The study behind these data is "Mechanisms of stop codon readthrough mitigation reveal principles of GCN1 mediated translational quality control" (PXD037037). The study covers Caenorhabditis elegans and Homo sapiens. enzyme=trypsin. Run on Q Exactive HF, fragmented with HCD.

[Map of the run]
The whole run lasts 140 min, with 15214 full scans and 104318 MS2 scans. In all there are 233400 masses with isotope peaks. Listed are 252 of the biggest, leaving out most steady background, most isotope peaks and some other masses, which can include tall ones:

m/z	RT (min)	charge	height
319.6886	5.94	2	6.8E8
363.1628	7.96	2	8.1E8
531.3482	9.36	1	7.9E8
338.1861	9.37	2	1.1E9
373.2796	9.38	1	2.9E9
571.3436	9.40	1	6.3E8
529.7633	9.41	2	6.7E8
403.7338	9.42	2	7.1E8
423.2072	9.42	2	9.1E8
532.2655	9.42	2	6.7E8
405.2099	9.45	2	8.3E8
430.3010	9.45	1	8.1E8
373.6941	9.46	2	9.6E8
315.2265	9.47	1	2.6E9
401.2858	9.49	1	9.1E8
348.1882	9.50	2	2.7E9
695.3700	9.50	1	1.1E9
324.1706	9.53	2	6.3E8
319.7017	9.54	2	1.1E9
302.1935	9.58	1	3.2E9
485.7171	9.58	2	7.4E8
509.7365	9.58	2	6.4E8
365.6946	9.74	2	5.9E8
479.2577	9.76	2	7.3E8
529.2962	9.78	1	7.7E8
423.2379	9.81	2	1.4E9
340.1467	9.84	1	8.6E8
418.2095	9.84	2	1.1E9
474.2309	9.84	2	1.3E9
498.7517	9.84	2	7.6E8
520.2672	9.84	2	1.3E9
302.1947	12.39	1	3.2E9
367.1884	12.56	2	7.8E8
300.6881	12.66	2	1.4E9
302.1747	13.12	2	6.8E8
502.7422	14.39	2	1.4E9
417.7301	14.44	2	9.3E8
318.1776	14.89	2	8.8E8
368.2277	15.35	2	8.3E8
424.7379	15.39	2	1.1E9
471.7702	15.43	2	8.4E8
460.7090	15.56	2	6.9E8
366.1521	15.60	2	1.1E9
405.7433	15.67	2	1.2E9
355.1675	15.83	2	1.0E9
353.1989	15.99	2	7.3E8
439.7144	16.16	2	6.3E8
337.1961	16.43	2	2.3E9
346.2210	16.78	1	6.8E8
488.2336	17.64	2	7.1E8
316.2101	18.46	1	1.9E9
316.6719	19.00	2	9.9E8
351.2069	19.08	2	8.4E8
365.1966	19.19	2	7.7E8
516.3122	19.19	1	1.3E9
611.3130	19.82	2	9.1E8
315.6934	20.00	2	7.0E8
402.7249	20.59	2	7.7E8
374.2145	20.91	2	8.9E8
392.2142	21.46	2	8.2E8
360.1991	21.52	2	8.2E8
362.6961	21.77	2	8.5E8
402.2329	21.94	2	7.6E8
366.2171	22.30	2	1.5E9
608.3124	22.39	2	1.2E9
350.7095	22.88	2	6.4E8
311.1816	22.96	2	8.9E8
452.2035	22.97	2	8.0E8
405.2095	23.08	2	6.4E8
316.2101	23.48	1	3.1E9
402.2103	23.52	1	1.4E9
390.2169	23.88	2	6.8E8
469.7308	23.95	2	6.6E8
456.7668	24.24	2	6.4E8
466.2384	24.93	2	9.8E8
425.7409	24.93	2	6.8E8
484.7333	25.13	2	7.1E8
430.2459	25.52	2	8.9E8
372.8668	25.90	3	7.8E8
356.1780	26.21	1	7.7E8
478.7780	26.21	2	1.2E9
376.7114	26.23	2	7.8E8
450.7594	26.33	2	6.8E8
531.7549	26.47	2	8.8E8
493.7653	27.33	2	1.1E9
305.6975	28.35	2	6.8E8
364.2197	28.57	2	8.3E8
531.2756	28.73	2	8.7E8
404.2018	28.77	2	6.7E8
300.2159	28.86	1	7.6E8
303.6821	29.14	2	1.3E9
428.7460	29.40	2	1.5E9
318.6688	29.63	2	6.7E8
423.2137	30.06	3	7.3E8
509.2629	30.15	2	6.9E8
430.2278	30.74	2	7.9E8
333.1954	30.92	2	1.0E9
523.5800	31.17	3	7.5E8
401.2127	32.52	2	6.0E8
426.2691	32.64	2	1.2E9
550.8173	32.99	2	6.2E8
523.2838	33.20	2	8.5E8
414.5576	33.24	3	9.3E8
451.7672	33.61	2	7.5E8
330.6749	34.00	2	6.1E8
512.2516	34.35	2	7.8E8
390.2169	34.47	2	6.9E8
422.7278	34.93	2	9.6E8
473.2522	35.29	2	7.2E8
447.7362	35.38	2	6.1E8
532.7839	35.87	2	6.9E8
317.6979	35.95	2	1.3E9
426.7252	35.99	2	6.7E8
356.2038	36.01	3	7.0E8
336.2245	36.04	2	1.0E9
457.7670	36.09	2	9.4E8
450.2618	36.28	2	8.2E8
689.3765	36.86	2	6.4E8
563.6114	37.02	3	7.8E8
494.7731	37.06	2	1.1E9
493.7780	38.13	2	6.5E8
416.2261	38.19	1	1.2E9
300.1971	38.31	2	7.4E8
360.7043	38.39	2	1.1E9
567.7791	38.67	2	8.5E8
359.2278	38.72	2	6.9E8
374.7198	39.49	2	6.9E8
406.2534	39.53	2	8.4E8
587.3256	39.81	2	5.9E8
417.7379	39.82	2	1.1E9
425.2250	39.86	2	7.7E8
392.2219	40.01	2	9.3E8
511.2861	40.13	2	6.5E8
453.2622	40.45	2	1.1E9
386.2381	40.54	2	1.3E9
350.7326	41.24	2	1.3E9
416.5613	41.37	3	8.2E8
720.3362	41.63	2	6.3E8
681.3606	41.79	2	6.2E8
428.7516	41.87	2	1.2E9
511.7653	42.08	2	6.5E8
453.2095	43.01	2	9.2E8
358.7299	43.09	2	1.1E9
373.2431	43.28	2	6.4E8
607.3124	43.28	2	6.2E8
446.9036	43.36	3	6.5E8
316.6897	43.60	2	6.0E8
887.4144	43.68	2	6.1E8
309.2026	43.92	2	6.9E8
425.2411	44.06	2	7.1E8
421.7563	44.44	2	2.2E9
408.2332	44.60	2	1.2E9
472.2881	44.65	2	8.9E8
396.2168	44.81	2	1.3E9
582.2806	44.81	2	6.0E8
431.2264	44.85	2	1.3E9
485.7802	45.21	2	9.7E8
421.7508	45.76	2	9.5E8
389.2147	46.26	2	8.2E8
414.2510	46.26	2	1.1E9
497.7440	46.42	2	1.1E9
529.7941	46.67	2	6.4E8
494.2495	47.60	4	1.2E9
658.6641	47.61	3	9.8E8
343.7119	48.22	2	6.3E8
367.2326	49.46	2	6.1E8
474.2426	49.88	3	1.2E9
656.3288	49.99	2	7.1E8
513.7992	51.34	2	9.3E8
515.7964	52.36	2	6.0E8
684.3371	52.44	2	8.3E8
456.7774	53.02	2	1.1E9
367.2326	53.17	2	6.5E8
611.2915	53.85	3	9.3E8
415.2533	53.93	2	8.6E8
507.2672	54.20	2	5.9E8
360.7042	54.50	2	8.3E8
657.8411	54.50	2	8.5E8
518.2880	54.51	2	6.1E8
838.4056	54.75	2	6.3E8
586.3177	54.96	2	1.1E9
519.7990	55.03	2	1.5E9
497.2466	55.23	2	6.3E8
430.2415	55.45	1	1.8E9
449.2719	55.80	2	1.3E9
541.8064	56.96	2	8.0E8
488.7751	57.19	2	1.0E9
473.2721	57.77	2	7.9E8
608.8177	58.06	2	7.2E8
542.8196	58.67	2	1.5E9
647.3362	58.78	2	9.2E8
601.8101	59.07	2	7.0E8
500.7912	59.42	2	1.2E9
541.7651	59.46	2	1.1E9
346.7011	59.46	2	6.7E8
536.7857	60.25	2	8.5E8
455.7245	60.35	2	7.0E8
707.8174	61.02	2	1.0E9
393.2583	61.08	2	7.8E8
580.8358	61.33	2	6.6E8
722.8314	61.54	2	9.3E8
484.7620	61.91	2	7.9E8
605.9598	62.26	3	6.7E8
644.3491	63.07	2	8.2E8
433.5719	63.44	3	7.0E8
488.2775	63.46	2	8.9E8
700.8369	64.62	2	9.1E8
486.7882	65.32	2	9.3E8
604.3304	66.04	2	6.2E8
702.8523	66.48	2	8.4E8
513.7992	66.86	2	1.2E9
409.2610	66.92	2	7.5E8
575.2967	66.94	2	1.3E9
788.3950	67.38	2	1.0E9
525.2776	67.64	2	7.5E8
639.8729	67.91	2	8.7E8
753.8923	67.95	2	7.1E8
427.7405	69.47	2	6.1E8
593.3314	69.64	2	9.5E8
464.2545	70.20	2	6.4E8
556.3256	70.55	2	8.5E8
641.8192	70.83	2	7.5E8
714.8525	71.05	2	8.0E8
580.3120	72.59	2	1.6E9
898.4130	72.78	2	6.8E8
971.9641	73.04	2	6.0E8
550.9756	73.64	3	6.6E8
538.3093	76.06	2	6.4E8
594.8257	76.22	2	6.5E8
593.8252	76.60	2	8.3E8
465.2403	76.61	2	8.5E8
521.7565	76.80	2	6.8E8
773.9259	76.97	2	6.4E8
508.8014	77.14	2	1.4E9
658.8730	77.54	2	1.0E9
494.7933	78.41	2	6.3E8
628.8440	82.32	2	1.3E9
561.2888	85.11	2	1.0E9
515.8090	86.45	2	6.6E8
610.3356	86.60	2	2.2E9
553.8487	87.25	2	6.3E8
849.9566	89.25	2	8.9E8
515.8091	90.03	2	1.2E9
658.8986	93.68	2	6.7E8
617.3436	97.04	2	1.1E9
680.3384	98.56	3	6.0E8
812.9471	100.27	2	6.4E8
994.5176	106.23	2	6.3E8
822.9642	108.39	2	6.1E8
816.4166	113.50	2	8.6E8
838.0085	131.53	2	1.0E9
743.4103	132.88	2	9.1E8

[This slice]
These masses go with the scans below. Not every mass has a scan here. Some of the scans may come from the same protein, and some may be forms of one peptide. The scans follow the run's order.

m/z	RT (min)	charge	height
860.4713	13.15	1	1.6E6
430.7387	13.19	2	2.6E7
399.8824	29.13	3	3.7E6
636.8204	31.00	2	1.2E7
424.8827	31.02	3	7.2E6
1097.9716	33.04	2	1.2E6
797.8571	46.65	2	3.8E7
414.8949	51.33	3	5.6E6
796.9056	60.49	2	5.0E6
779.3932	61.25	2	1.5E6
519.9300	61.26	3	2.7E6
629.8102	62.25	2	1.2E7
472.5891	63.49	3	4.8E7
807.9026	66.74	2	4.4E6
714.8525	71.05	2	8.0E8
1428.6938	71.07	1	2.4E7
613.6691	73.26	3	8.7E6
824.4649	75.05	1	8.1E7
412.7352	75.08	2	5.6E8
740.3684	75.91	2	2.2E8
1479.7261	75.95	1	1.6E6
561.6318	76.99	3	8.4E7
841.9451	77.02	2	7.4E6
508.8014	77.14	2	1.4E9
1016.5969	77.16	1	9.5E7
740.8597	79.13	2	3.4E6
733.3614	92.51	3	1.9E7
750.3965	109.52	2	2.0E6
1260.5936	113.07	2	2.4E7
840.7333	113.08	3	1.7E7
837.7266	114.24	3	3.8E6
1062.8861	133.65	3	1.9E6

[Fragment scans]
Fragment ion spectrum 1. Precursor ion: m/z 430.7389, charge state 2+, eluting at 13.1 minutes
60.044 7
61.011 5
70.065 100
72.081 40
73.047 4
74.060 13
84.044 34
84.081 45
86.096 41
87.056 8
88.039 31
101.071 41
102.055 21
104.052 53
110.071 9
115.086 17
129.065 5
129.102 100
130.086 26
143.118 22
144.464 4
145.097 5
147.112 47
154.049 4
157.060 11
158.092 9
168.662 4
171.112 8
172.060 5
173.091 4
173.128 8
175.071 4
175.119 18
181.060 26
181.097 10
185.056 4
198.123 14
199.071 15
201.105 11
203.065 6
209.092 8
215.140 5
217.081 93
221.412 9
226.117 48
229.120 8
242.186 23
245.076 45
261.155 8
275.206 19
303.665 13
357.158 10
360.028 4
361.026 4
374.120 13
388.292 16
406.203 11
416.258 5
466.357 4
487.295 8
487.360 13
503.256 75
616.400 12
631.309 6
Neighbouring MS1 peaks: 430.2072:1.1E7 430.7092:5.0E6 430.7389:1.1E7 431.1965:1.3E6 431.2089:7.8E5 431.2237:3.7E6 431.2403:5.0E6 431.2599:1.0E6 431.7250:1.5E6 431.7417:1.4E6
Candidate: DEEVLKK, probability 0.99
Fragment ions: 147.112 -> y1+ | 275.206 -> y2+ | 388.292 -> y3+ | 487.360 -> y4+ | 616.400 -> y5+ | 245.076 -> b2+ | 374.120 -> b3+ | 129.102 -> y1-H2O+ | 130.086 -> y1-NH3+ | 88.039 -> a1+ | 217.081 -> a2+ | 72.081 -> V immonium | 84.044 -> E-H2O immonium | 84.081 -> K-NH3 immonium | 86.096 -> L/I immonium | 102.055 -> E immonium

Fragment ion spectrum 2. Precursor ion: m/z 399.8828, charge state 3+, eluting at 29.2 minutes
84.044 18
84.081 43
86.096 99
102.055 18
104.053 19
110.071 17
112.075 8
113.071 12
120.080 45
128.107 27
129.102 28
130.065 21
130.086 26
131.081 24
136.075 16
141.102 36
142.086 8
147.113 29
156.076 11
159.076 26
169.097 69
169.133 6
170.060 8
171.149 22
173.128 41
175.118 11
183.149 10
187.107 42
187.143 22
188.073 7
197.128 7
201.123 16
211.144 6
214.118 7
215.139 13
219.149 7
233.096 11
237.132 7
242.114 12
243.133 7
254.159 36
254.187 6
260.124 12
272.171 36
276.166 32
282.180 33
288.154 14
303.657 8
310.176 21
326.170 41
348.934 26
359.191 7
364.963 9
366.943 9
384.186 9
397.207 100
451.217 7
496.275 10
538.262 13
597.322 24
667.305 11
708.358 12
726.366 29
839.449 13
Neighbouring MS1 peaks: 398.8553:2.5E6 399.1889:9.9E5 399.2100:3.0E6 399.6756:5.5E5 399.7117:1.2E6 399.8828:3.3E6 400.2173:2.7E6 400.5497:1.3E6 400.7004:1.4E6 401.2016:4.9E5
Candidate: VTGTLETK[Carboxymethyl]YK, probability 0.75
Fragment ions: 147.113 -> y1+ | 310.176 -> y2+ | 496.275 -> y3+ | 597.322 -> y4+ | 726.366 -> y5+ | 839.449 -> y6+ | 201.123 -> b2+ | 359.191 -> b4+ | 129.102 -> y1-H2O+ | 130.086 -> y1-NH3+ | 708.358 -> y5-H2O+ | 173.128 -> a2+ | 242.114 -> int. TGT-H2O | 260.124 -> int. TGT | 451.217 -> int. TK[Carboxymethyl]Y | 84.044 -> E-H2O immonium | 84.081 -> K-NH3 immonium | 86.096 -> L/I immonium | 102.055 -> E immonium | 136.075 -> Y immonium

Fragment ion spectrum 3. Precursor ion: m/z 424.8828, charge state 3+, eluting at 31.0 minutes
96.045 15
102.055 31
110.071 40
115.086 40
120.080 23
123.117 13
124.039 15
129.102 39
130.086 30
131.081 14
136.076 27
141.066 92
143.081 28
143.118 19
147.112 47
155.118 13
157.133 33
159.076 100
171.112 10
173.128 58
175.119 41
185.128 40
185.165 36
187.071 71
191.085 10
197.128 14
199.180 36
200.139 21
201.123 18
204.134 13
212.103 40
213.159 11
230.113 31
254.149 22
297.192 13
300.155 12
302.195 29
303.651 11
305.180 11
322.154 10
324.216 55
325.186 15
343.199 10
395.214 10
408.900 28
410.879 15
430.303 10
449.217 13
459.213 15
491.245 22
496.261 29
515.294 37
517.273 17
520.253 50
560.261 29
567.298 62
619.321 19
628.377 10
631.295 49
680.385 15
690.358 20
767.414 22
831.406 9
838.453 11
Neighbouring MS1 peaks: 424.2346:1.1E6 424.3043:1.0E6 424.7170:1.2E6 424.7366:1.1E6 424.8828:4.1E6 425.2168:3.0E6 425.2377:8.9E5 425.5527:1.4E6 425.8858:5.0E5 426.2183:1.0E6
Candidate: GEIAASIATHM[Oxidation]R, probability 0.99
Fragment ions: 175.119 -> y1+ | 322.154 -> y2+ | 459.213 -> y3+ | 230.113 -> y3++ | 560.261 -> y4+ | 631.295 -> y5+ | 831.406 -> y7+ | 187.071 -> b2+ | 300.155 -> b3+ | 395.214 -> y3-CH4SO+ | 496.261 -> y4-CH4SO+ | 567.298 -> y5-CH4SO+ | 680.385 -> y6-CH4SO+ | 767.414 -> y7-CH4SO+ | 838.453 -> y8-CH4SO+ | 159.076 -> a2+ | 343.199 -> int. IAAS | 102.055 -> E immonium | 110.071 -> H immonium

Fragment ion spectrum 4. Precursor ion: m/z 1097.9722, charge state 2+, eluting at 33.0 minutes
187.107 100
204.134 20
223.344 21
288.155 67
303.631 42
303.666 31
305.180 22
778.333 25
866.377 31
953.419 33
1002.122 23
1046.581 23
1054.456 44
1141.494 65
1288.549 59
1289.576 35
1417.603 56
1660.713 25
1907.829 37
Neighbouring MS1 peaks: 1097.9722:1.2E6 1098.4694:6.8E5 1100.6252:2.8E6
Candidate: TK[Carboxymethyl]SC[Carbamidomethyl]SGVEFSTSGSSNTDTGK, probability 0.75
Fragment ions: 204.134 -> y2+ | 305.180 -> y3+ | 866.377 -> y9+ | 953.419 -> y10+ | 1288.549 -> y13+ | 1417.603 -> y14+ | 1660.713 -> y17+ | 1907.829 -> y19+ | 288.155 -> b2+ | 778.333 -> b7+ | 1054.456 -> b9+ | 1141.494 -> b10+ | 187.107 -> y2-NH3+

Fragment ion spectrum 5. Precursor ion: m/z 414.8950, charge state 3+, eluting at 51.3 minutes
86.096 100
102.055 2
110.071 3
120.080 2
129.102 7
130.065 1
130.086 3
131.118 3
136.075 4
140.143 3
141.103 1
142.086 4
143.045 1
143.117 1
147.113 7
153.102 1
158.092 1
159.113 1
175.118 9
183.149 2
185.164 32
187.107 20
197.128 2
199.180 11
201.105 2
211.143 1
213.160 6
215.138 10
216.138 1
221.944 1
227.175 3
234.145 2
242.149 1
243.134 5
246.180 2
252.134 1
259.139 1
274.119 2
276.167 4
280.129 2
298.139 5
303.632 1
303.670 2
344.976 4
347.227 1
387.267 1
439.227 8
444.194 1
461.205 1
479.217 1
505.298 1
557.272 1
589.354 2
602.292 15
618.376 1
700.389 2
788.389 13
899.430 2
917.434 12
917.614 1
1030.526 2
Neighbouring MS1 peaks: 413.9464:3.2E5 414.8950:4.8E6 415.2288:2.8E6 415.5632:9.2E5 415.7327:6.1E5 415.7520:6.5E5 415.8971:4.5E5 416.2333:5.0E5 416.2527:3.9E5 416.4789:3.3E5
Candidate: VIIEK[Carboxymethyl]YYTR, probability 0.70 / VLIEK[Carboxymethyl]YYTR, probability 0.05
The I/L forms fit the peaks equally well.
Fragment ions (best match): 175.118 -> y1+ | 276.167 -> y2+ | 439.227 -> y3+ | 602.292 -> y4+ | 788.389 -> y5+ | 917.434 -> y6+ | 1030.526 -> y7+ | 213.160 -> b2+ | 158.092 -> y1-NH3+ | 259.139 -> y2-NH3+ | 899.430 -> y6-H2O+ | 185.164 -> a2+ | 199.180 -> int. II-CO | 215.138 -> int. IE-CO | 227.175 -> int. II | 243.134 -> int. IE | 86.096 -> L/I immonium | 102.055 -> E immonium | 136.075 -> Y immonium

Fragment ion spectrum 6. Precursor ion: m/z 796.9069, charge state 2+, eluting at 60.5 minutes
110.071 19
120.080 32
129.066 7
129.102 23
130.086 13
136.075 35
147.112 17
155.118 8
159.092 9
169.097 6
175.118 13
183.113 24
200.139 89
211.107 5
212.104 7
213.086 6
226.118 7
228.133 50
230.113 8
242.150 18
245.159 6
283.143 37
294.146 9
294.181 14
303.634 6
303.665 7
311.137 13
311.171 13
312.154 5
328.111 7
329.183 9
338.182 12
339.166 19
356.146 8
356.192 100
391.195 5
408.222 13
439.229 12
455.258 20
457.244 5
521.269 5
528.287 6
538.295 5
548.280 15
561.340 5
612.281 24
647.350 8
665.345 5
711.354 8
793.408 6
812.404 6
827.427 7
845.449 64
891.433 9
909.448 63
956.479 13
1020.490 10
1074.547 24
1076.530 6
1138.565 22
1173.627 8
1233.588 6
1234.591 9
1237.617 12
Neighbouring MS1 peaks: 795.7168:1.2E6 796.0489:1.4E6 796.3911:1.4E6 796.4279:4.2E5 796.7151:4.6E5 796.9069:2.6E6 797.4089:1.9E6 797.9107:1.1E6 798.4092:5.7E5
Candidate: NLQVTQPTVGM[Oxidation]NFK, probability 0.99
Fragment ions: 147.112 -> y1+ | 294.181 -> y2+ | 408.222 -> y3+ | 612.281 -> y5+ | 711.354 -> y6+ | 812.404 -> y7+ | 909.448 -> y8+ | 1138.565 -> y10+ | 1237.617 -> y11+ | 228.133 -> b2+ | 356.192 -> b3+ | 455.258 -> b4+ | 129.102 -> y1-H2O+ | 130.086 -> y1-NH3+ | 391.195 -> y3-NH3+ | 548.280 -> y5-CH4SO+ | 647.350 -> y6-CH4SO+ | 845.449 -> y8-CH4SO+ | 891.433 -> y8-H2O+ | 1020.490 -> y9-NH3+ | 1173.627 -> y11-CH4SO+ | 211.107 -> b2-NH3+ | 338.182 -> b3-H2O+ | 339.166 -> b3-NH3+ | 538.295 -> b5-H2O+ | 200.139 -> a2+ | 212.104 -> int. TQ-H2O | 226.118 -> int. QP | 230.113 -> int. TQ | 242.150 -> int. LQ | 311.171 -> int. QVT-H2O | 329.183 -> int. QVT | 120.080 -> F immonium

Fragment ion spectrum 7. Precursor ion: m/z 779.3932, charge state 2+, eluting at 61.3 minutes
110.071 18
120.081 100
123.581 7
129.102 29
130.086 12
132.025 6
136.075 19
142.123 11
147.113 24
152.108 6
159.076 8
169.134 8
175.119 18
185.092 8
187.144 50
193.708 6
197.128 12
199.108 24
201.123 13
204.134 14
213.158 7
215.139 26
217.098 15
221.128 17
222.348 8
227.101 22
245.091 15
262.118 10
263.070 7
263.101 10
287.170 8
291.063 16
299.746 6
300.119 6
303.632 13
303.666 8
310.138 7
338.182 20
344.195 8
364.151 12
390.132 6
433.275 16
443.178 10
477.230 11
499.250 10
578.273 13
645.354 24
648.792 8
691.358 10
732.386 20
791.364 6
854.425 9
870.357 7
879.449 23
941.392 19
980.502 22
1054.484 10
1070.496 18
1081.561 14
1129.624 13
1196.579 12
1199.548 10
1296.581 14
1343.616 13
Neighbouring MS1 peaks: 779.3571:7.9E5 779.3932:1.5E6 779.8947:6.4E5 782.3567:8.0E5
Candidate: LTFDTTFSPN[Deamidated]TGKK, probability 0.98
Fragment ions: 147.113 -> y1+ | 433.275 -> y4+ | 645.354 -> y6+ | 732.386 -> y7+ | 879.449 -> y8+ | 980.502 -> y9+ | 1081.561 -> y10+ | 1196.579 -> y11+ | 215.139 -> b2+ | 477.230 -> b4+ | 578.273 -> b5+ | 129.102 -> y1-H2O+ | 130.086 -> y1-NH3+ | 197.128 -> b2-H2O+ | 344.195 -> b3-H2O+ | 187.144 -> a2+ | 159.076 -> int. TG | 185.092 -> int. SP | 263.101 -> int. FD | 287.170 -> int. TGK | 300.119 -> int. SPN[Deamidated] | 364.151 -> int. TFD | 499.250 -> int. PN[Deamidated]TGK | 120.081 -> F immonium

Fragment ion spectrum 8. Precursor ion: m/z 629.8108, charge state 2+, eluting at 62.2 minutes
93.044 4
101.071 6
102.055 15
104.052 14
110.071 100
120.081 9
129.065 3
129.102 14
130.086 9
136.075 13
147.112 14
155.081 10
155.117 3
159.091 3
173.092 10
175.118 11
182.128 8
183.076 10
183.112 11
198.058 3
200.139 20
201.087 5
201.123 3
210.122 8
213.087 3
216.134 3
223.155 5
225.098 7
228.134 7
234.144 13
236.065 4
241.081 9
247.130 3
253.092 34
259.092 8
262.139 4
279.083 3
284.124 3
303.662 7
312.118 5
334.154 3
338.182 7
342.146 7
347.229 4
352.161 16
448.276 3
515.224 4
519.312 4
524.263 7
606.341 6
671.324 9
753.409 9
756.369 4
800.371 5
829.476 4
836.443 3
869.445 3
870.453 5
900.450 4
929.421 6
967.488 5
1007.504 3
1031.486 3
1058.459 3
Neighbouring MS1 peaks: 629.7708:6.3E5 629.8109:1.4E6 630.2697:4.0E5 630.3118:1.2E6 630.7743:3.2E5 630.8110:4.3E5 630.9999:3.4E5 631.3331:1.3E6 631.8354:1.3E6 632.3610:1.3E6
Candidate: QVMM[Oxidation]FSATLSK, probability 0.99
Fragment ions: 147.112 -> y1+ | 234.144 -> y2+ | 347.229 -> y3+ | 448.276 -> y4+ | 519.312 -> y5+ | 606.341 -> y6+ | 753.409 -> y7+ | 900.450 -> y8+ | 1031.486 -> y9+ | 228.134 -> b2+ | 129.102 -> y1-H2O+ | 130.086 -> y1-NH3+ | 216.134 -> y2-H2O+ | 967.488 -> y9-CH4SO+ | 210.122 -> b2-H2O+ | 342.146 -> b3-NH3+ | 101.071 -> a1+ | 200.139 -> a2+ | 104.052 -> M immonium | 120.081 -> F immonium
Probable second peptide in the scan: EAEEEFWYR [z=2] - 175.118 -> y1+ | 201.087 -> b2+ | 338.182 -> y2+ | 524.263 -> y3+ | 671.324 -> y4+ | 800.371 -> y5+ | 1058.459 -> y7+

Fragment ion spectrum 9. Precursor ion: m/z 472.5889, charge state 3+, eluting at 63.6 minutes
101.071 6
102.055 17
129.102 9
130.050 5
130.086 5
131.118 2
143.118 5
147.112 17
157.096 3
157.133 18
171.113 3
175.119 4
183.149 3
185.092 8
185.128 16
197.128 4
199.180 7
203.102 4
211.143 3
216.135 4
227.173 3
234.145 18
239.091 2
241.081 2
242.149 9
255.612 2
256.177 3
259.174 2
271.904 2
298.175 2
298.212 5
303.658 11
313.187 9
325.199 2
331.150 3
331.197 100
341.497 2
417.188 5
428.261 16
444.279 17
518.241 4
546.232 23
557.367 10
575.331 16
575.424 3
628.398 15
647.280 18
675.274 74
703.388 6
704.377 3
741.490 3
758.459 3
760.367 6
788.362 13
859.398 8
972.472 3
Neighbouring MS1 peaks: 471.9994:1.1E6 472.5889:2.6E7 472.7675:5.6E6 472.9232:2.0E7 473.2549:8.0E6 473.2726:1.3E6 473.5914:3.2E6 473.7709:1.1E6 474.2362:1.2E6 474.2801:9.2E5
Candidate: none found

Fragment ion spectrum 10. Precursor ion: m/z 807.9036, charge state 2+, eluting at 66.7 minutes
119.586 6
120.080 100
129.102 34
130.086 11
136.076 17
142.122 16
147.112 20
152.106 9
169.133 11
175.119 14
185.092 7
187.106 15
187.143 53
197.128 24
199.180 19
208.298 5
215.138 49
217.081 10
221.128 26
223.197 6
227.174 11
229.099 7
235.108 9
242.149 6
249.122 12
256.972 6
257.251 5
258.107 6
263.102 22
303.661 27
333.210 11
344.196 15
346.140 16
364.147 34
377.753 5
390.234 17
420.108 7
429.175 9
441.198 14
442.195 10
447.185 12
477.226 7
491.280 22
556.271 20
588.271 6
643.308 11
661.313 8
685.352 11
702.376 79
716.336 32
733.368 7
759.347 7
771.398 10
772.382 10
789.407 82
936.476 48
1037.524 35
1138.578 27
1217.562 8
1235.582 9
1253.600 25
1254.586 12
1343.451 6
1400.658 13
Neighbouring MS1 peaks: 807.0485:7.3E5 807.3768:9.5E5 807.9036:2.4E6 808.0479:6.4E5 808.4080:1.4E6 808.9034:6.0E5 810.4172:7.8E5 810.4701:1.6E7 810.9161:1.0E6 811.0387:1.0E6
Against scan 7, this peptide measures about 57.02 Da heavier. Shared peaks include scan 7's b2+ and y1+. Shifted by that mass: scan 7's y6+ to 702.376, y7+ to 789.407, y8+ to 936.476, y9+ to 1037.524, y10+ to 1138.578.
Candidate: LTFDTTFSPNTGK[Carboxymethyl]K, probability 0.75
Fragment ions: 147.112 -> y1+ | 333.210 -> y2+ | 390.234 -> y3+ | 491.280 -> y4+ | 702.376 -> y6+ | 789.407 -> y7+ | 936.476 -> y8+ | 1037.524 -> y9+ | 1138.578 -> y10+ | 1253.600 -> y11+ | 1400.658 -> y12+ | 215.138 -> b2+ | 129.102 -> y1-H2O+ | 130.086 -> y1-NH3+ | 685.352 -> y6-NH3+ | 771.398 -> y7-H2O+ | 772.382 -> y7-NH3+ | 1235.582 -> y11-H2O+ | 197.128 -> b2-H2O+ | 344.196 -> b3-H2O+ | 661.313 -> b6-H2O+ | 187.143 -> a2+ | 185.092 -> int. SP | 217.081 -> int. DT | 221.128 -> int. TF-CO | 235.108 -> int. FS | 249.122 -> int. TF | 263.102 -> int. FD | 346.140 -> int. TFD-H2O | 364.147 -> int. TFD | 556.271 -> int. PNTGK[Carboxymethyl] | 120.080 -> F immonium

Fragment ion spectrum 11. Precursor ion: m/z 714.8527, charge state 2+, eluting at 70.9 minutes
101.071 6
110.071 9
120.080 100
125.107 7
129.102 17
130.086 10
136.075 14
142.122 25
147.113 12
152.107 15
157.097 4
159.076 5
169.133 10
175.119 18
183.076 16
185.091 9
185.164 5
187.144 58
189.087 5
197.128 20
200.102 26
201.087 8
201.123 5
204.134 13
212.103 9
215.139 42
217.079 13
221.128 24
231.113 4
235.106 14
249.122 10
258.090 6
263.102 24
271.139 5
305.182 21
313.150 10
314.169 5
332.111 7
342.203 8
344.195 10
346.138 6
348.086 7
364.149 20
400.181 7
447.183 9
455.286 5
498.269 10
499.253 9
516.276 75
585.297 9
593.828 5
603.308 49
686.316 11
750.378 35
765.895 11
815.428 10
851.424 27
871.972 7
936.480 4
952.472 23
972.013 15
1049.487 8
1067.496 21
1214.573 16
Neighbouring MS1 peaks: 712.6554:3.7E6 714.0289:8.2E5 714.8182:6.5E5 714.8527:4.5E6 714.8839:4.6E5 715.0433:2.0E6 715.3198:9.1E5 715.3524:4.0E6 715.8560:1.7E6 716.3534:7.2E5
Against scan 7, the neutral mass is about 129.08 Da lighter. Recurring here: that scan's b2+ and y1+. Moved by the same mass: that scan's y6+ to 516.276 (y5+ here), y7+ to 603.308 (y6+ here), y8+ to 750.378 (y7+ here), y9+ to 851.424 (y8+ here), y10+ to 952.472 (y9+ here).
Candidate: LTFDTTFSPNTGK, probability 0.99
Fragment ions: 147.113 -> y1+ | 204.134 -> y2+ | 305.182 -> y3+ | 516.276 -> y5+ | 603.308 -> y6+ | 750.378 -> y7+ | 851.424 -> y8+ | 952.472 -> y9+ | 1067.496 -> y10+ | 1214.573 -> y11+ | 215.139 -> b2+ | 129.102 -> y1-H2O+ | 130.086 -> y1-NH3+ | 498.269 -> y5-H2O+ | 499.253 -> y5-NH3+ | 585.297 -> y6-H2O+ | 1049.487 -> y10-H2O+ | 197.128 -> b2-H2O+ | 344.195 -> b3-H2O+ | 187.144 -> a2+ | 157.097 -> int. SP-CO | 159.076 -> int. TG | 185.091 -> int. SP | 212.103 -> int. PN | 221.128 -> int. TF-CO | 231.113 -> int. TF-H2O | 235.106 -> int. FS | 249.122 -> int. TF | 263.102 -> int. FD | 313.150 -> int. PNT | 346.138 -> int. TFD-H2O | 364.149 -> int. TFD | 400.181 -> int. SPNT | 120.080 -> F immonium

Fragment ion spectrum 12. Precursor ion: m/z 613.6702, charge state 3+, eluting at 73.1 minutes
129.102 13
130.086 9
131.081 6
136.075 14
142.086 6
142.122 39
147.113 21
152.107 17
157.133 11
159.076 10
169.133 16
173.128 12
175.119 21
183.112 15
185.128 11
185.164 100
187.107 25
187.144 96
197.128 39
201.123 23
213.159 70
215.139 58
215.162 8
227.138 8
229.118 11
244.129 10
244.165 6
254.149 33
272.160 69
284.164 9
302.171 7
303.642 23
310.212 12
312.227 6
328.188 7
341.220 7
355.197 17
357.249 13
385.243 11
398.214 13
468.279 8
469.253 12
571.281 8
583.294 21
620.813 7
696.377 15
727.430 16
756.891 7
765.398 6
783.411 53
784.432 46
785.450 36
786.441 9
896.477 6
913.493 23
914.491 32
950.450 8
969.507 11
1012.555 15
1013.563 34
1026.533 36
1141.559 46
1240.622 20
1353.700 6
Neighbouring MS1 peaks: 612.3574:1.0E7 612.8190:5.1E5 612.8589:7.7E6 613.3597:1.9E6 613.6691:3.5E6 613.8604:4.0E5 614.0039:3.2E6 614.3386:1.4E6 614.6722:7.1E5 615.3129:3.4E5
Candidate: LTLSALVDGK[Carboxymethyl]SINAGGHK, probability 0.75
Fragment ions: 147.113 -> y1+ | 398.214 -> y4+ | 469.253 -> y5+ | 583.294 -> y6+ | 696.377 -> y7+ | 783.411 -> y8+ | 969.507 -> y9+ | 1026.533 -> y10+ | 1141.559 -> y11+ | 571.281 -> y11++ | 1240.622 -> y12+ | 620.813 -> y12++ | 1353.700 -> y13+ | 215.139 -> b2+ | 129.102 -> y1-H2O+ | 130.086 -> y1-NH3+ | 765.398 -> y8-H2O+ | 197.128 -> b2-H2O+ | 310.212 -> b3-H2O+ | 468.279 -> b5-H2O+ | 187.144 -> a2+ | 254.149 -> int. LSA-H2O | 272.160 -> int. LSA | 302.171 -> int. TLS | 328.188 -> int. LVD | 385.243 -> int. LSAL

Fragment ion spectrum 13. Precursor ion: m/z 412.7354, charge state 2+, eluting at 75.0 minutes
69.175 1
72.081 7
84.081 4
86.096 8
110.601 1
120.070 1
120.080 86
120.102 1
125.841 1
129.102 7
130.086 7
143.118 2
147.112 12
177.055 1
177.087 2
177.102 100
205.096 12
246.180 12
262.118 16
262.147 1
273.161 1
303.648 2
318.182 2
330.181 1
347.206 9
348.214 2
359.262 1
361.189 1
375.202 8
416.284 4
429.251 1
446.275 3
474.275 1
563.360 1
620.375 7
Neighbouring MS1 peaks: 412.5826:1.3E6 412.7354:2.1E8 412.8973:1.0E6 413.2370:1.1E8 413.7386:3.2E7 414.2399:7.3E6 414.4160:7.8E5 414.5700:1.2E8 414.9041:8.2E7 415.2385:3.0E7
Candidate: GFGFGLVK, probability 0.99
Fragment ions: 147.112 -> y1+ | 246.180 -> y2+ | 359.262 -> y3+ | 416.284 -> y4+ | 620.375 -> y6+ | 205.096 -> b2+ | 262.118 -> b3+ | 129.102 -> y1-H2O+ | 130.086 -> y1-NH3+ | 177.102 -> a2+ | 318.182 -> int. FGL | 375.202 -> int. GFGL | 72.081 -> V immonium | 84.081 -> K-NH3 immonium | 86.096 -> L/I immonium | 120.080 -> F immonium

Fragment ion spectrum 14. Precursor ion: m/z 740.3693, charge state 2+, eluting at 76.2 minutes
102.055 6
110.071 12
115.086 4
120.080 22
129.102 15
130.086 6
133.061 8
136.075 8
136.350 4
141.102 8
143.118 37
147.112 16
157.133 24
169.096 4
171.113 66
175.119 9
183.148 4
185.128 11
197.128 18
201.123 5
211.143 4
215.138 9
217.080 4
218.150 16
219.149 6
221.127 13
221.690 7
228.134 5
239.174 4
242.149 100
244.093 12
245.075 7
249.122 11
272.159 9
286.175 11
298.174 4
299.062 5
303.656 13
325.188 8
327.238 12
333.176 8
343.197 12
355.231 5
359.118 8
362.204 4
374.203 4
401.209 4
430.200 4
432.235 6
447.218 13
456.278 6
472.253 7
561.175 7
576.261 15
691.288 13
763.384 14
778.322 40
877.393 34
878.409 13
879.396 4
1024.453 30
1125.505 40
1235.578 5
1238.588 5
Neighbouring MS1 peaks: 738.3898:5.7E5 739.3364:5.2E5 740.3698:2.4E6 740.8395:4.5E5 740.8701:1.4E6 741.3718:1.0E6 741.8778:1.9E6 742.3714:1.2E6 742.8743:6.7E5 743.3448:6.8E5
Candidate: GLAITFVSDENDAK, probability 0.99
Fragment ions: 147.112 -> y1+ | 218.150 -> y2+ | 333.176 -> y3+ | 447.218 -> y4+ | 576.261 -> y5+ | 691.288 -> y6+ | 778.322 -> y7+ | 877.393 -> y8+ | 1024.453 -> y9+ | 1125.505 -> y10+ | 1238.588 -> y11+ | 171.113 -> b2+ | 242.149 -> b3+ | 355.231 -> b4+ | 456.278 -> b5+ | 129.102 -> y1-H2O+ | 130.086 -> y1-NH3+ | 201.123 -> y2-NH3+ | 143.118 -> a2+ | 327.238 -> a4+ | 157.133 -> int. LA-CO | 185.128 -> int. LA | 197.128 -> int. IT-H2O | 215.138 -> int. IT | 217.080 -> int. DE-CO | 221.127 -> int. TF-CO | 244.093 -> int. EN | 245.075 -> int. DE | 249.122 -> int. TF | 286.175 -> int. AIT | 359.118 -> int. DEN | 362.204 -> int. ITF | 102.055 -> E immonium | 120.080 -> F immonium

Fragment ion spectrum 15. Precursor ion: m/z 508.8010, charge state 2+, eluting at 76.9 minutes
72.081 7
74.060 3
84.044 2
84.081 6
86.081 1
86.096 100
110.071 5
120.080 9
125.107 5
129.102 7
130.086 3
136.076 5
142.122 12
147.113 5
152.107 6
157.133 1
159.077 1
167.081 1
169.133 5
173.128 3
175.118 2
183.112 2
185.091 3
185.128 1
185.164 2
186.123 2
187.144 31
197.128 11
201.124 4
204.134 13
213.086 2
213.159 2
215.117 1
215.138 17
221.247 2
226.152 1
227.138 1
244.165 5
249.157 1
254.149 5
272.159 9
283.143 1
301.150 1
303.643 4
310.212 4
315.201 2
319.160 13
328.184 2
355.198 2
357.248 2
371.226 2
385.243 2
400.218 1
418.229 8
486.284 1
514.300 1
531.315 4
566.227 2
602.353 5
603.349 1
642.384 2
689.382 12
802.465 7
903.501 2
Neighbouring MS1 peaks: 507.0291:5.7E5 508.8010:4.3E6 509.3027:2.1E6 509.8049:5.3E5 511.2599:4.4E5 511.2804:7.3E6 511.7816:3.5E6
Candidate: LTLSALVDGK, probability 0.99
Fragment ions: 147.113 -> y1+ | 204.134 -> y2+ | 319.160 -> y3+ | 418.229 -> y4+ | 531.315 -> y5+ | 602.353 -> y6+ | 689.382 -> y7+ | 802.465 -> y8+ | 215.138 -> b2+ | 129.102 -> y1-H2O+ | 130.086 -> y1-NH3+ | 186.123 -> y2-H2O+ | 301.150 -> y3-H2O+ | 400.218 -> y4-H2O+ | 197.128 -> b2-H2O+ | 310.212 -> b3-H2O+ | 187.144 -> a2+ | 157.133 -> int. AL-CO | 159.077 -> int. SA | 173.128 -> int. LS-CO | 183.112 -> int. LS-H2O | 185.128 -> int. AL | 185.164 -> int. LV-CO | 201.124 -> int. LS | 213.159 -> int. LV | 254.149 -> int. LSA-H2O | 272.159 -> int. LSA | 328.184 -> int. LVD | 371.226 -> int. SALV | 385.243 -> int. LSAL | 72.081 -> V immonium | 74.060 -> T immonium | 84.081 -> K-NH3 immonium | 86.096 -> L/I immonium

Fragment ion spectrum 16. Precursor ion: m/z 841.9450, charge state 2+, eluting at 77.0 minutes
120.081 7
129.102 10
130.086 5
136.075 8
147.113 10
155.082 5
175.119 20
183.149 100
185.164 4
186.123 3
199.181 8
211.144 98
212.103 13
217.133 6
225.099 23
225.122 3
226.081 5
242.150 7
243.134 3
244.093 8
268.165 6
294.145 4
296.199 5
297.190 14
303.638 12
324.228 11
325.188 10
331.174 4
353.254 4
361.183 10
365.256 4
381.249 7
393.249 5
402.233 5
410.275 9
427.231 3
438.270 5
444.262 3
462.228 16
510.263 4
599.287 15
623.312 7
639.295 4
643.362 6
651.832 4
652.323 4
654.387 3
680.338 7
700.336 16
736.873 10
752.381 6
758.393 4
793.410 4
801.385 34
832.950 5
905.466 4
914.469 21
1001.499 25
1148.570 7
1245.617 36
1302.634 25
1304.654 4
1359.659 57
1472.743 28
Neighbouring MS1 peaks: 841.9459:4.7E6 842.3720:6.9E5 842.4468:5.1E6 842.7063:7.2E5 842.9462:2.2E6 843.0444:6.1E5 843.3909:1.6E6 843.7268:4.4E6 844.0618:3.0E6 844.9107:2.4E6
Candidate: PLLGGPFSLTTHTGER, probability 0.99
Fragment ions: 175.119 -> y1+ | 361.183 -> y3+ | 462.228 -> y4+ | 599.287 -> y5+ | 700.336 -> y6+ | 801.385 -> y7+ | 914.469 -> y8+ | 1001.499 -> y9+ | 1148.570 -> y10+ | 1245.617 -> y11+ | 623.312 -> y11++ | 1302.634 -> y12+ | 651.832 -> y12++ | 1359.659 -> y13+ | 680.338 -> y13++ | 1472.743 -> y14+ | 736.873 -> y14++ | 793.410 -> y15++ | 211.144 -> b2+ | 324.228 -> b3+ | 381.249 -> b4+ | 438.270 -> b5+ | 183.149 -> a2+ | 353.254 -> a4+ | 410.275 -> a5+ | 832.950 -> p-H2O++ | 155.082 -> int. GP | 212.103 -> int. GGP | 325.188 -> int. LGGP | 120.081 -> F immonium

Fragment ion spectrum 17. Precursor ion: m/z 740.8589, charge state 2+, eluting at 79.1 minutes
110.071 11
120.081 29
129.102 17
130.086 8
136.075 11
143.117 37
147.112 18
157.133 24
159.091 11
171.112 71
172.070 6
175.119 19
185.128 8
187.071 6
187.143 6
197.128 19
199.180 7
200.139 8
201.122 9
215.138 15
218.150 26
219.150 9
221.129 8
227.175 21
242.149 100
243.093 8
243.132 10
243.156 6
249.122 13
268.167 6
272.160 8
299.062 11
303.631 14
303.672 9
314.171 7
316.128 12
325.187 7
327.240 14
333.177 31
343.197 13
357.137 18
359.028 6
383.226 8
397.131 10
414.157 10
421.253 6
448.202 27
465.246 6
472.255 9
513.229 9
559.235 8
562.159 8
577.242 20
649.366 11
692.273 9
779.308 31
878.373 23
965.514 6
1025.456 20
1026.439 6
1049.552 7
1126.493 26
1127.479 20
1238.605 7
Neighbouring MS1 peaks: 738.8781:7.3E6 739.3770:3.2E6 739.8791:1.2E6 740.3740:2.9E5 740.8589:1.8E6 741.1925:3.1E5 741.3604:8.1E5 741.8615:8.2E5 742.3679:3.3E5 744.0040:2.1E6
Relative to scan 14, the neutral mass is about 0.98 Da heavier. Recurring here: scan 14's b2+, b3+, y1+, y2+ and y3+. Moved by the same mass: scan 14's y4+ to 448.202, y5+ to 577.242, y6+ to 692.273, y7+ to 779.308, y8+ to 878.373.
Candidate: GLAITFVSDEN[Deamidated]DAK, probability 0.99
Fragment ions: 147.112 -> y1+ | 218.150 -> y2+ | 333.177 -> y3+ | 448.202 -> y4+ | 577.242 -> y5+ | 692.273 -> y6+ | 779.308 -> y7+ | 878.373 -> y8+ | 1025.456 -> y9+ | 513.229 -> y9++ | 1126.493 -> y10+ | 171.112 -> b2+ | 242.149 -> b3+ | 129.102 -> y1-H2O+ | 130.086 -> y1-NH3+ | 200.139 -> y2-H2O+ | 201.122 -> y2-NH3+ | 559.235 -> y5-H2O+ | 143.117 -> a2+ | 157.133 -> int. LA-CO | 185.128 -> int. LA | 187.071 -> int. DA | 187.143 -> int. IT-CO | 197.128 -> int. IT-H2O | 215.138 -> int. IT | 221.129 -> int. TF-CO | 249.122 -> int. TF | 120.081 -> F immonium

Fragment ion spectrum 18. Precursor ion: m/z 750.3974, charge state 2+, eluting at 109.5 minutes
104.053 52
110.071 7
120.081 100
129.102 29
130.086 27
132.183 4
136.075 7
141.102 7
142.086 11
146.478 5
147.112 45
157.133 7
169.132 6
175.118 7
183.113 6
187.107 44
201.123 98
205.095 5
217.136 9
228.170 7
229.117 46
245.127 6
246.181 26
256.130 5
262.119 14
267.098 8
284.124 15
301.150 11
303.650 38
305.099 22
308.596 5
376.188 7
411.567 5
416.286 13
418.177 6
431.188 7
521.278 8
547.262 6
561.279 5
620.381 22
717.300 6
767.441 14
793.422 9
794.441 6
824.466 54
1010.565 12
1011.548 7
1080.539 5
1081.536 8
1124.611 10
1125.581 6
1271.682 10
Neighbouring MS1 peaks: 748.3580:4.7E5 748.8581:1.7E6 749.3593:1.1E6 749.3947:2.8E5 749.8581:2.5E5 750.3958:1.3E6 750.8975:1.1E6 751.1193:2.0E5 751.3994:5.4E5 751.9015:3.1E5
Compared with scan 13, the neutral mass is about 675.32 Da heavier. Shared peaks include scan 13's y1+, y2+, y4+ and y6+.
Candidate: DIFNK[Carboxymethyl]GFGFGLVK, probability 0.75
Fragment ions: 147.112 -> y1+ | 246.181 -> y2+ | 416.286 -> y4+ | 620.381 -> y6+ | 767.441 -> y7+ | 824.466 -> y8+ | 1010.565 -> y9+ | 1124.611 -> y10+ | 1271.682 -> y11+ | 229.117 -> b2+ | 376.188 -> b3+ | 129.102 -> y1-H2O+ | 130.086 -> y1-NH3+ | 228.170 -> y2-H2O+ | 201.123 -> a2+ | 205.095 -> int. GF | 262.119 -> int. FN | 301.150 -> int. NK[Carboxymethyl] | 120.081 -> F immonium

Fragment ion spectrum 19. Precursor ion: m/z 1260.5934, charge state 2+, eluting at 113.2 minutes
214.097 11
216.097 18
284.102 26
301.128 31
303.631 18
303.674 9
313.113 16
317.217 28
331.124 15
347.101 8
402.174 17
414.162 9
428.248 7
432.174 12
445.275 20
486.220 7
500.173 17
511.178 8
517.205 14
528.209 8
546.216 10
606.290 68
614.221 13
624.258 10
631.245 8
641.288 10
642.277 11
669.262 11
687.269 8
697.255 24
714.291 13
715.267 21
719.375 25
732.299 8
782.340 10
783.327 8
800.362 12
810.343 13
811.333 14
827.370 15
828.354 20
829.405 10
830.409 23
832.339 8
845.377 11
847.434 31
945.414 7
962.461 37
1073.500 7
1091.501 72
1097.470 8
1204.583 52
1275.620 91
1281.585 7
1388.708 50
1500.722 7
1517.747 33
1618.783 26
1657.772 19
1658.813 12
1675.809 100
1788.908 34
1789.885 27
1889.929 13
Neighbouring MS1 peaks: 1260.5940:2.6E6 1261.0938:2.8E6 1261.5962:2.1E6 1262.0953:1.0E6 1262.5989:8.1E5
Candidate: WNTDNTLGTEIAIEDQIC[Carbamidomethyl]Q[Deamidated]GLK, probability 0.99
Fragment ions: 317.217 -> y3+ | 606.290 -> y5+ | 719.375 -> y6+ | 847.434 -> y7+ | 962.461 -> y8+ | 1091.501 -> y9+ | 1204.583 -> y10+ | 1275.620 -> y11+ | 1388.708 -> y12+ | 1517.747 -> y13+ | 1618.783 -> y14+ | 1675.809 -> y15+ | 1788.908 -> y16+ | 1889.929 -> y17+ | 301.128 -> b2+ | 402.174 -> b3+ | 517.205 -> b4+ | 631.245 -> b5+ | 732.299 -> b6+ | 845.377 -> b7+ | 428.248 -> y4-H2O+ | 830.409 -> y7-NH3+ | 1073.500 -> y9-H2O+ | 1500.722 -> y13-NH3+ | 829.405 -> y15-H2O++ | 284.102 -> b2-NH3+ | 500.173 -> b4-NH3+ | 614.221 -> b5-NH3+ | 714.291 -> b6-H2O+ | 715.267 -> b6-NH3+ | 827.370 -> b7-H2O+ | 828.354 -> b7-NH3+ | 216.097 -> int. NT | 313.113 -> int. NTD-H2O | 331.124 -> int. NTD | 347.101 -> int. C[Carbamidomethyl]Q[Deamidated]G | 432.174 -> int. TDNT | 486.220 -> int. IEDQ

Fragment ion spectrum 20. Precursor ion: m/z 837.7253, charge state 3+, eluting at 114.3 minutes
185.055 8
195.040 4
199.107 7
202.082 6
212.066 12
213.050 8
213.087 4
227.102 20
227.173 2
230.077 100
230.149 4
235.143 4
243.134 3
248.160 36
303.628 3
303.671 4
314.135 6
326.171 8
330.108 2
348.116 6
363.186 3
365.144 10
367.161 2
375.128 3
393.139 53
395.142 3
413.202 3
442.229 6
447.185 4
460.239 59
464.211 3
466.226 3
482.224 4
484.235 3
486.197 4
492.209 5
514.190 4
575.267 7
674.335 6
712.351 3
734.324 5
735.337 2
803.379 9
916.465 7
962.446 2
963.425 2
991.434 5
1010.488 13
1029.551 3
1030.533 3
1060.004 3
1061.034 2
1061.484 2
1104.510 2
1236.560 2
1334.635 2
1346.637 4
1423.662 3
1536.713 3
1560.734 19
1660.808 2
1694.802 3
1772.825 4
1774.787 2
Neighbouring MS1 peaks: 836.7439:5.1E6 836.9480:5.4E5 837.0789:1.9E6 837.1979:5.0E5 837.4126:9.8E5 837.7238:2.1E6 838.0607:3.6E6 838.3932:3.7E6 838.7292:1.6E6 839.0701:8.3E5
Candidate: DNYVPEVSALDQEIIEVDPDTK with a sodium ion in place of a proton (+21.982 Da); the site is not settled, probability 0.90
Fragment ions: 248.160 -> y2+ | 363.186 -> y3+ | 460.239 -> y4+ | 575.267 -> y5+ | 674.335 -> y6+ | 803.379 -> y7+ | 916.465 -> y8+ | 1029.551 -> y9+ | 1423.662 -> y12+ | 1536.713 -> y13+ | 1694.802 -> y15+ | 1010.488 -> y18++ | 230.077 -> b2+ | 393.139 -> b3+ | 492.209 -> b4+ | 230.149 -> y2-H2O+ | 442.229 -> y4-H2O+ | 212.066 -> b2-H2O+ | 213.050 -> b2-NH3+ | 375.128 -> b3-H2O+ | 202.082 -> a2+ | 365.144 -> a3+ | 464.211 -> a4+ | 199.107 -> int. PE-CO | 213.087 -> int. DP | 227.102 -> int. PE | 227.173 -> int. II | 243.134 -> int. IE | 314.135 -> int. PDT | 326.171 -> int. VPE | 413.202 -> int. PEVS | 484.235 -> int. PEVSA

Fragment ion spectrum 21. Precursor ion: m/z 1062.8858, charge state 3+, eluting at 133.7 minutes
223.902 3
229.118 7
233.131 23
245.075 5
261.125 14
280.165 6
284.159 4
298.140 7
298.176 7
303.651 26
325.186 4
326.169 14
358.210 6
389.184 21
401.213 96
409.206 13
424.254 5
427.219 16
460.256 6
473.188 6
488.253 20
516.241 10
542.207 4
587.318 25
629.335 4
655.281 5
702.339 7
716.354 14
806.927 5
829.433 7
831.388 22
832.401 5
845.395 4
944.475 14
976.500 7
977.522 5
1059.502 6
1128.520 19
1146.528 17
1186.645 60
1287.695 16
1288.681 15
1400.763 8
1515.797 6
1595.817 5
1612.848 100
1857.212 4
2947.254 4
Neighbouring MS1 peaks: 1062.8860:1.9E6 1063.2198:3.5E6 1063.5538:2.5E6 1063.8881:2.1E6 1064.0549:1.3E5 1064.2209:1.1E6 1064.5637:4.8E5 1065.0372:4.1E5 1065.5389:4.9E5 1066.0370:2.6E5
Candidate: M[Oxidation]IQVVDEIDSITTLPDLTPLFISIDPER, probability 0.99
Fragment ions: 401.213 -> y3+ | 516.241 -> y4+ | 629.335 -> y5+ | 716.354 -> y6+ | 829.433 -> y7+ | 976.500 -> y8+ | 1186.645 -> y10+ | 1287.695 -> y11+ | 1400.763 -> y12+ | 1515.797 -> y13+ | 1612.848 -> y14+ | 806.927 -> y14++ | 261.125 -> b2+ | 389.184 -> b3+ | 488.253 -> b4+ | 587.318 -> b5+ | 702.339 -> b6+ | 831.388 -> b7+ | 944.475 -> b8+ | 1059.502 -> b9+ | 1146.528 -> b10+ | 1595.817 -> y14-NH3+ | 325.186 -> b3-CH4SO+ | 424.254 -> b4-CH4SO+ | 1128.520 -> b10-H2O+ | 233.131 -> a2+ | 460.256 -> a4+ | 229.118 -> int. ID | 245.075 -> int. DE | 326.169 -> int. LPD | 358.210 -> int. PLF | 427.219 -> int. TLPD | 473.188 -> int. DEID

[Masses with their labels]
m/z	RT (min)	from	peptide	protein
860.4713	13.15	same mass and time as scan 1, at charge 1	DEEVLKK	DDX39B (or a close relative)
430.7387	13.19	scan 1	DEEVLKK	DDX39B (or a close relative)
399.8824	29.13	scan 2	VTGTLETK[Carboxymethyl]YK (uncertain)	VDAC2, if the peptide is right
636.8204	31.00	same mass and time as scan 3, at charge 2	GEIAASIATHM[Oxidation]R	SCO1
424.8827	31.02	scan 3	GEIAASIATHM[Oxidation]R	SCO1
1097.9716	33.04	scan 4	TK[Carboxymethyl]SC[Carbamidomethyl]SGVEFSTSGSSNTDTGK (uncertain)	VDAC2, if the peptide is right
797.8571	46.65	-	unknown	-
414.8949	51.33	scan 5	VIIEK[Carboxymethyl]YYTR (uncertain)	RPS17 (or a close relative), if the peptide is right
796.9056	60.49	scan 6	NLQVTQPTVGM[Oxidation]NFK	RPS17
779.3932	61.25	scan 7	LTFDTTFSPN[Deamidated]TGKK	VDAC2
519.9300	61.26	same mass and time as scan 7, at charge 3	LTFDTTFSPN[Deamidated]TGKK	VDAC2
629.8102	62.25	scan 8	QVMM[Oxidation]FSATLSK	DDX39B
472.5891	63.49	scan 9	unknown	-
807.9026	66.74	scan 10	LTFDTTFSPNTGK[Carboxymethyl]K (uncertain)	VDAC2, if the peptide is right
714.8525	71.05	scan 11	LTFDTTFSPNTGK	VDAC2
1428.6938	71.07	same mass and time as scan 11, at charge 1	LTFDTTFSPNTGK	VDAC2
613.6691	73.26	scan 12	LTLSALVDGK[Carboxymethyl]SINAGGHK (uncertain)	VDAC2, if the peptide is right
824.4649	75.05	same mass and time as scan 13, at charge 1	GFGFGLVK	VDAC2
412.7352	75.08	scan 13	GFGFGLVK	VDAC2
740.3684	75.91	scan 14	GLAITFVSDENDAK	DDX39B (or a close relative)
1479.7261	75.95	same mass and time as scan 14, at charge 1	GLAITFVSDENDAK	DDX39B (or a close relative)
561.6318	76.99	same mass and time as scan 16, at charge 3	PLLGGPFSLTTHTGER	SCO1
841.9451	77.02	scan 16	PLLGGPFSLTTHTGER	SCO1
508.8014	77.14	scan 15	LTLSALVDGK	VDAC2
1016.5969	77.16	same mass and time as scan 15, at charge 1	LTLSALVDGK	VDAC2
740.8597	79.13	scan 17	GLAITFVSDEN[Deamidated]DAK	DDX39B (or a close relative)
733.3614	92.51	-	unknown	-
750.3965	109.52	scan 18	DIFNK[Carboxymethyl]GFGFGLVK (uncertain)	VDAC2, if the peptide is right
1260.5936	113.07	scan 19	WNTDNTLGTEIAIEDQIC[Carbamidomethyl]Q[Deamidated]GLK	VDAC2
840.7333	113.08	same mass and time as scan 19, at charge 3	WNTDNTLGTEIAIEDQIC[Carbamidomethyl]Q[Deamidated]GLK	VDAC2
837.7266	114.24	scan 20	DNYVPEVSALDQEIIEVDPDTK with a sodium ion in place of a proton (+21.982 Da) (unlocalised)	RPS17
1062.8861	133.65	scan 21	M[Oxidation]IQVVDEIDSITTLPDLTPLFISIDPER	SCO1

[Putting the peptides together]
- Scans 1, 8, 14 and 17: 3 peptides of Spliceosome RNA helicase DDX39B (DDX39B, Q13838, Homo sapiens). These scans cover residues 157-163, 223-233 and 385-398 of its 428 residues. 2 of the peptides could also come from a close relative.
- Scans 3, 16 and 21: 3 peptides of Protein SCO1 homolog, mitochondrial (SCO1, O75880, Homo sapiens). These scans cover residues 134-149, 180-207 and 284-295 of its 301 residues.
- Scans 6 and 20: 2 peptides of Small ribosomal subunit protein eS17 (RPS17, P08708, Homo sapiens). These scans cover residues 82-103 and 116-129 of its 135 residues. Scan 5 may belong here too.
- Scans 7, 11, 13, 15 and 19: 5 peptides of Non-selective voltage-gated ion channel VDAC2 (VDAC2, P45880, Homo sapiens). These scans cover residues 32-39, 86-121 and 268-277 of its 294 residues. Scans 2, 4, 10, 12 and 18 may belong here too.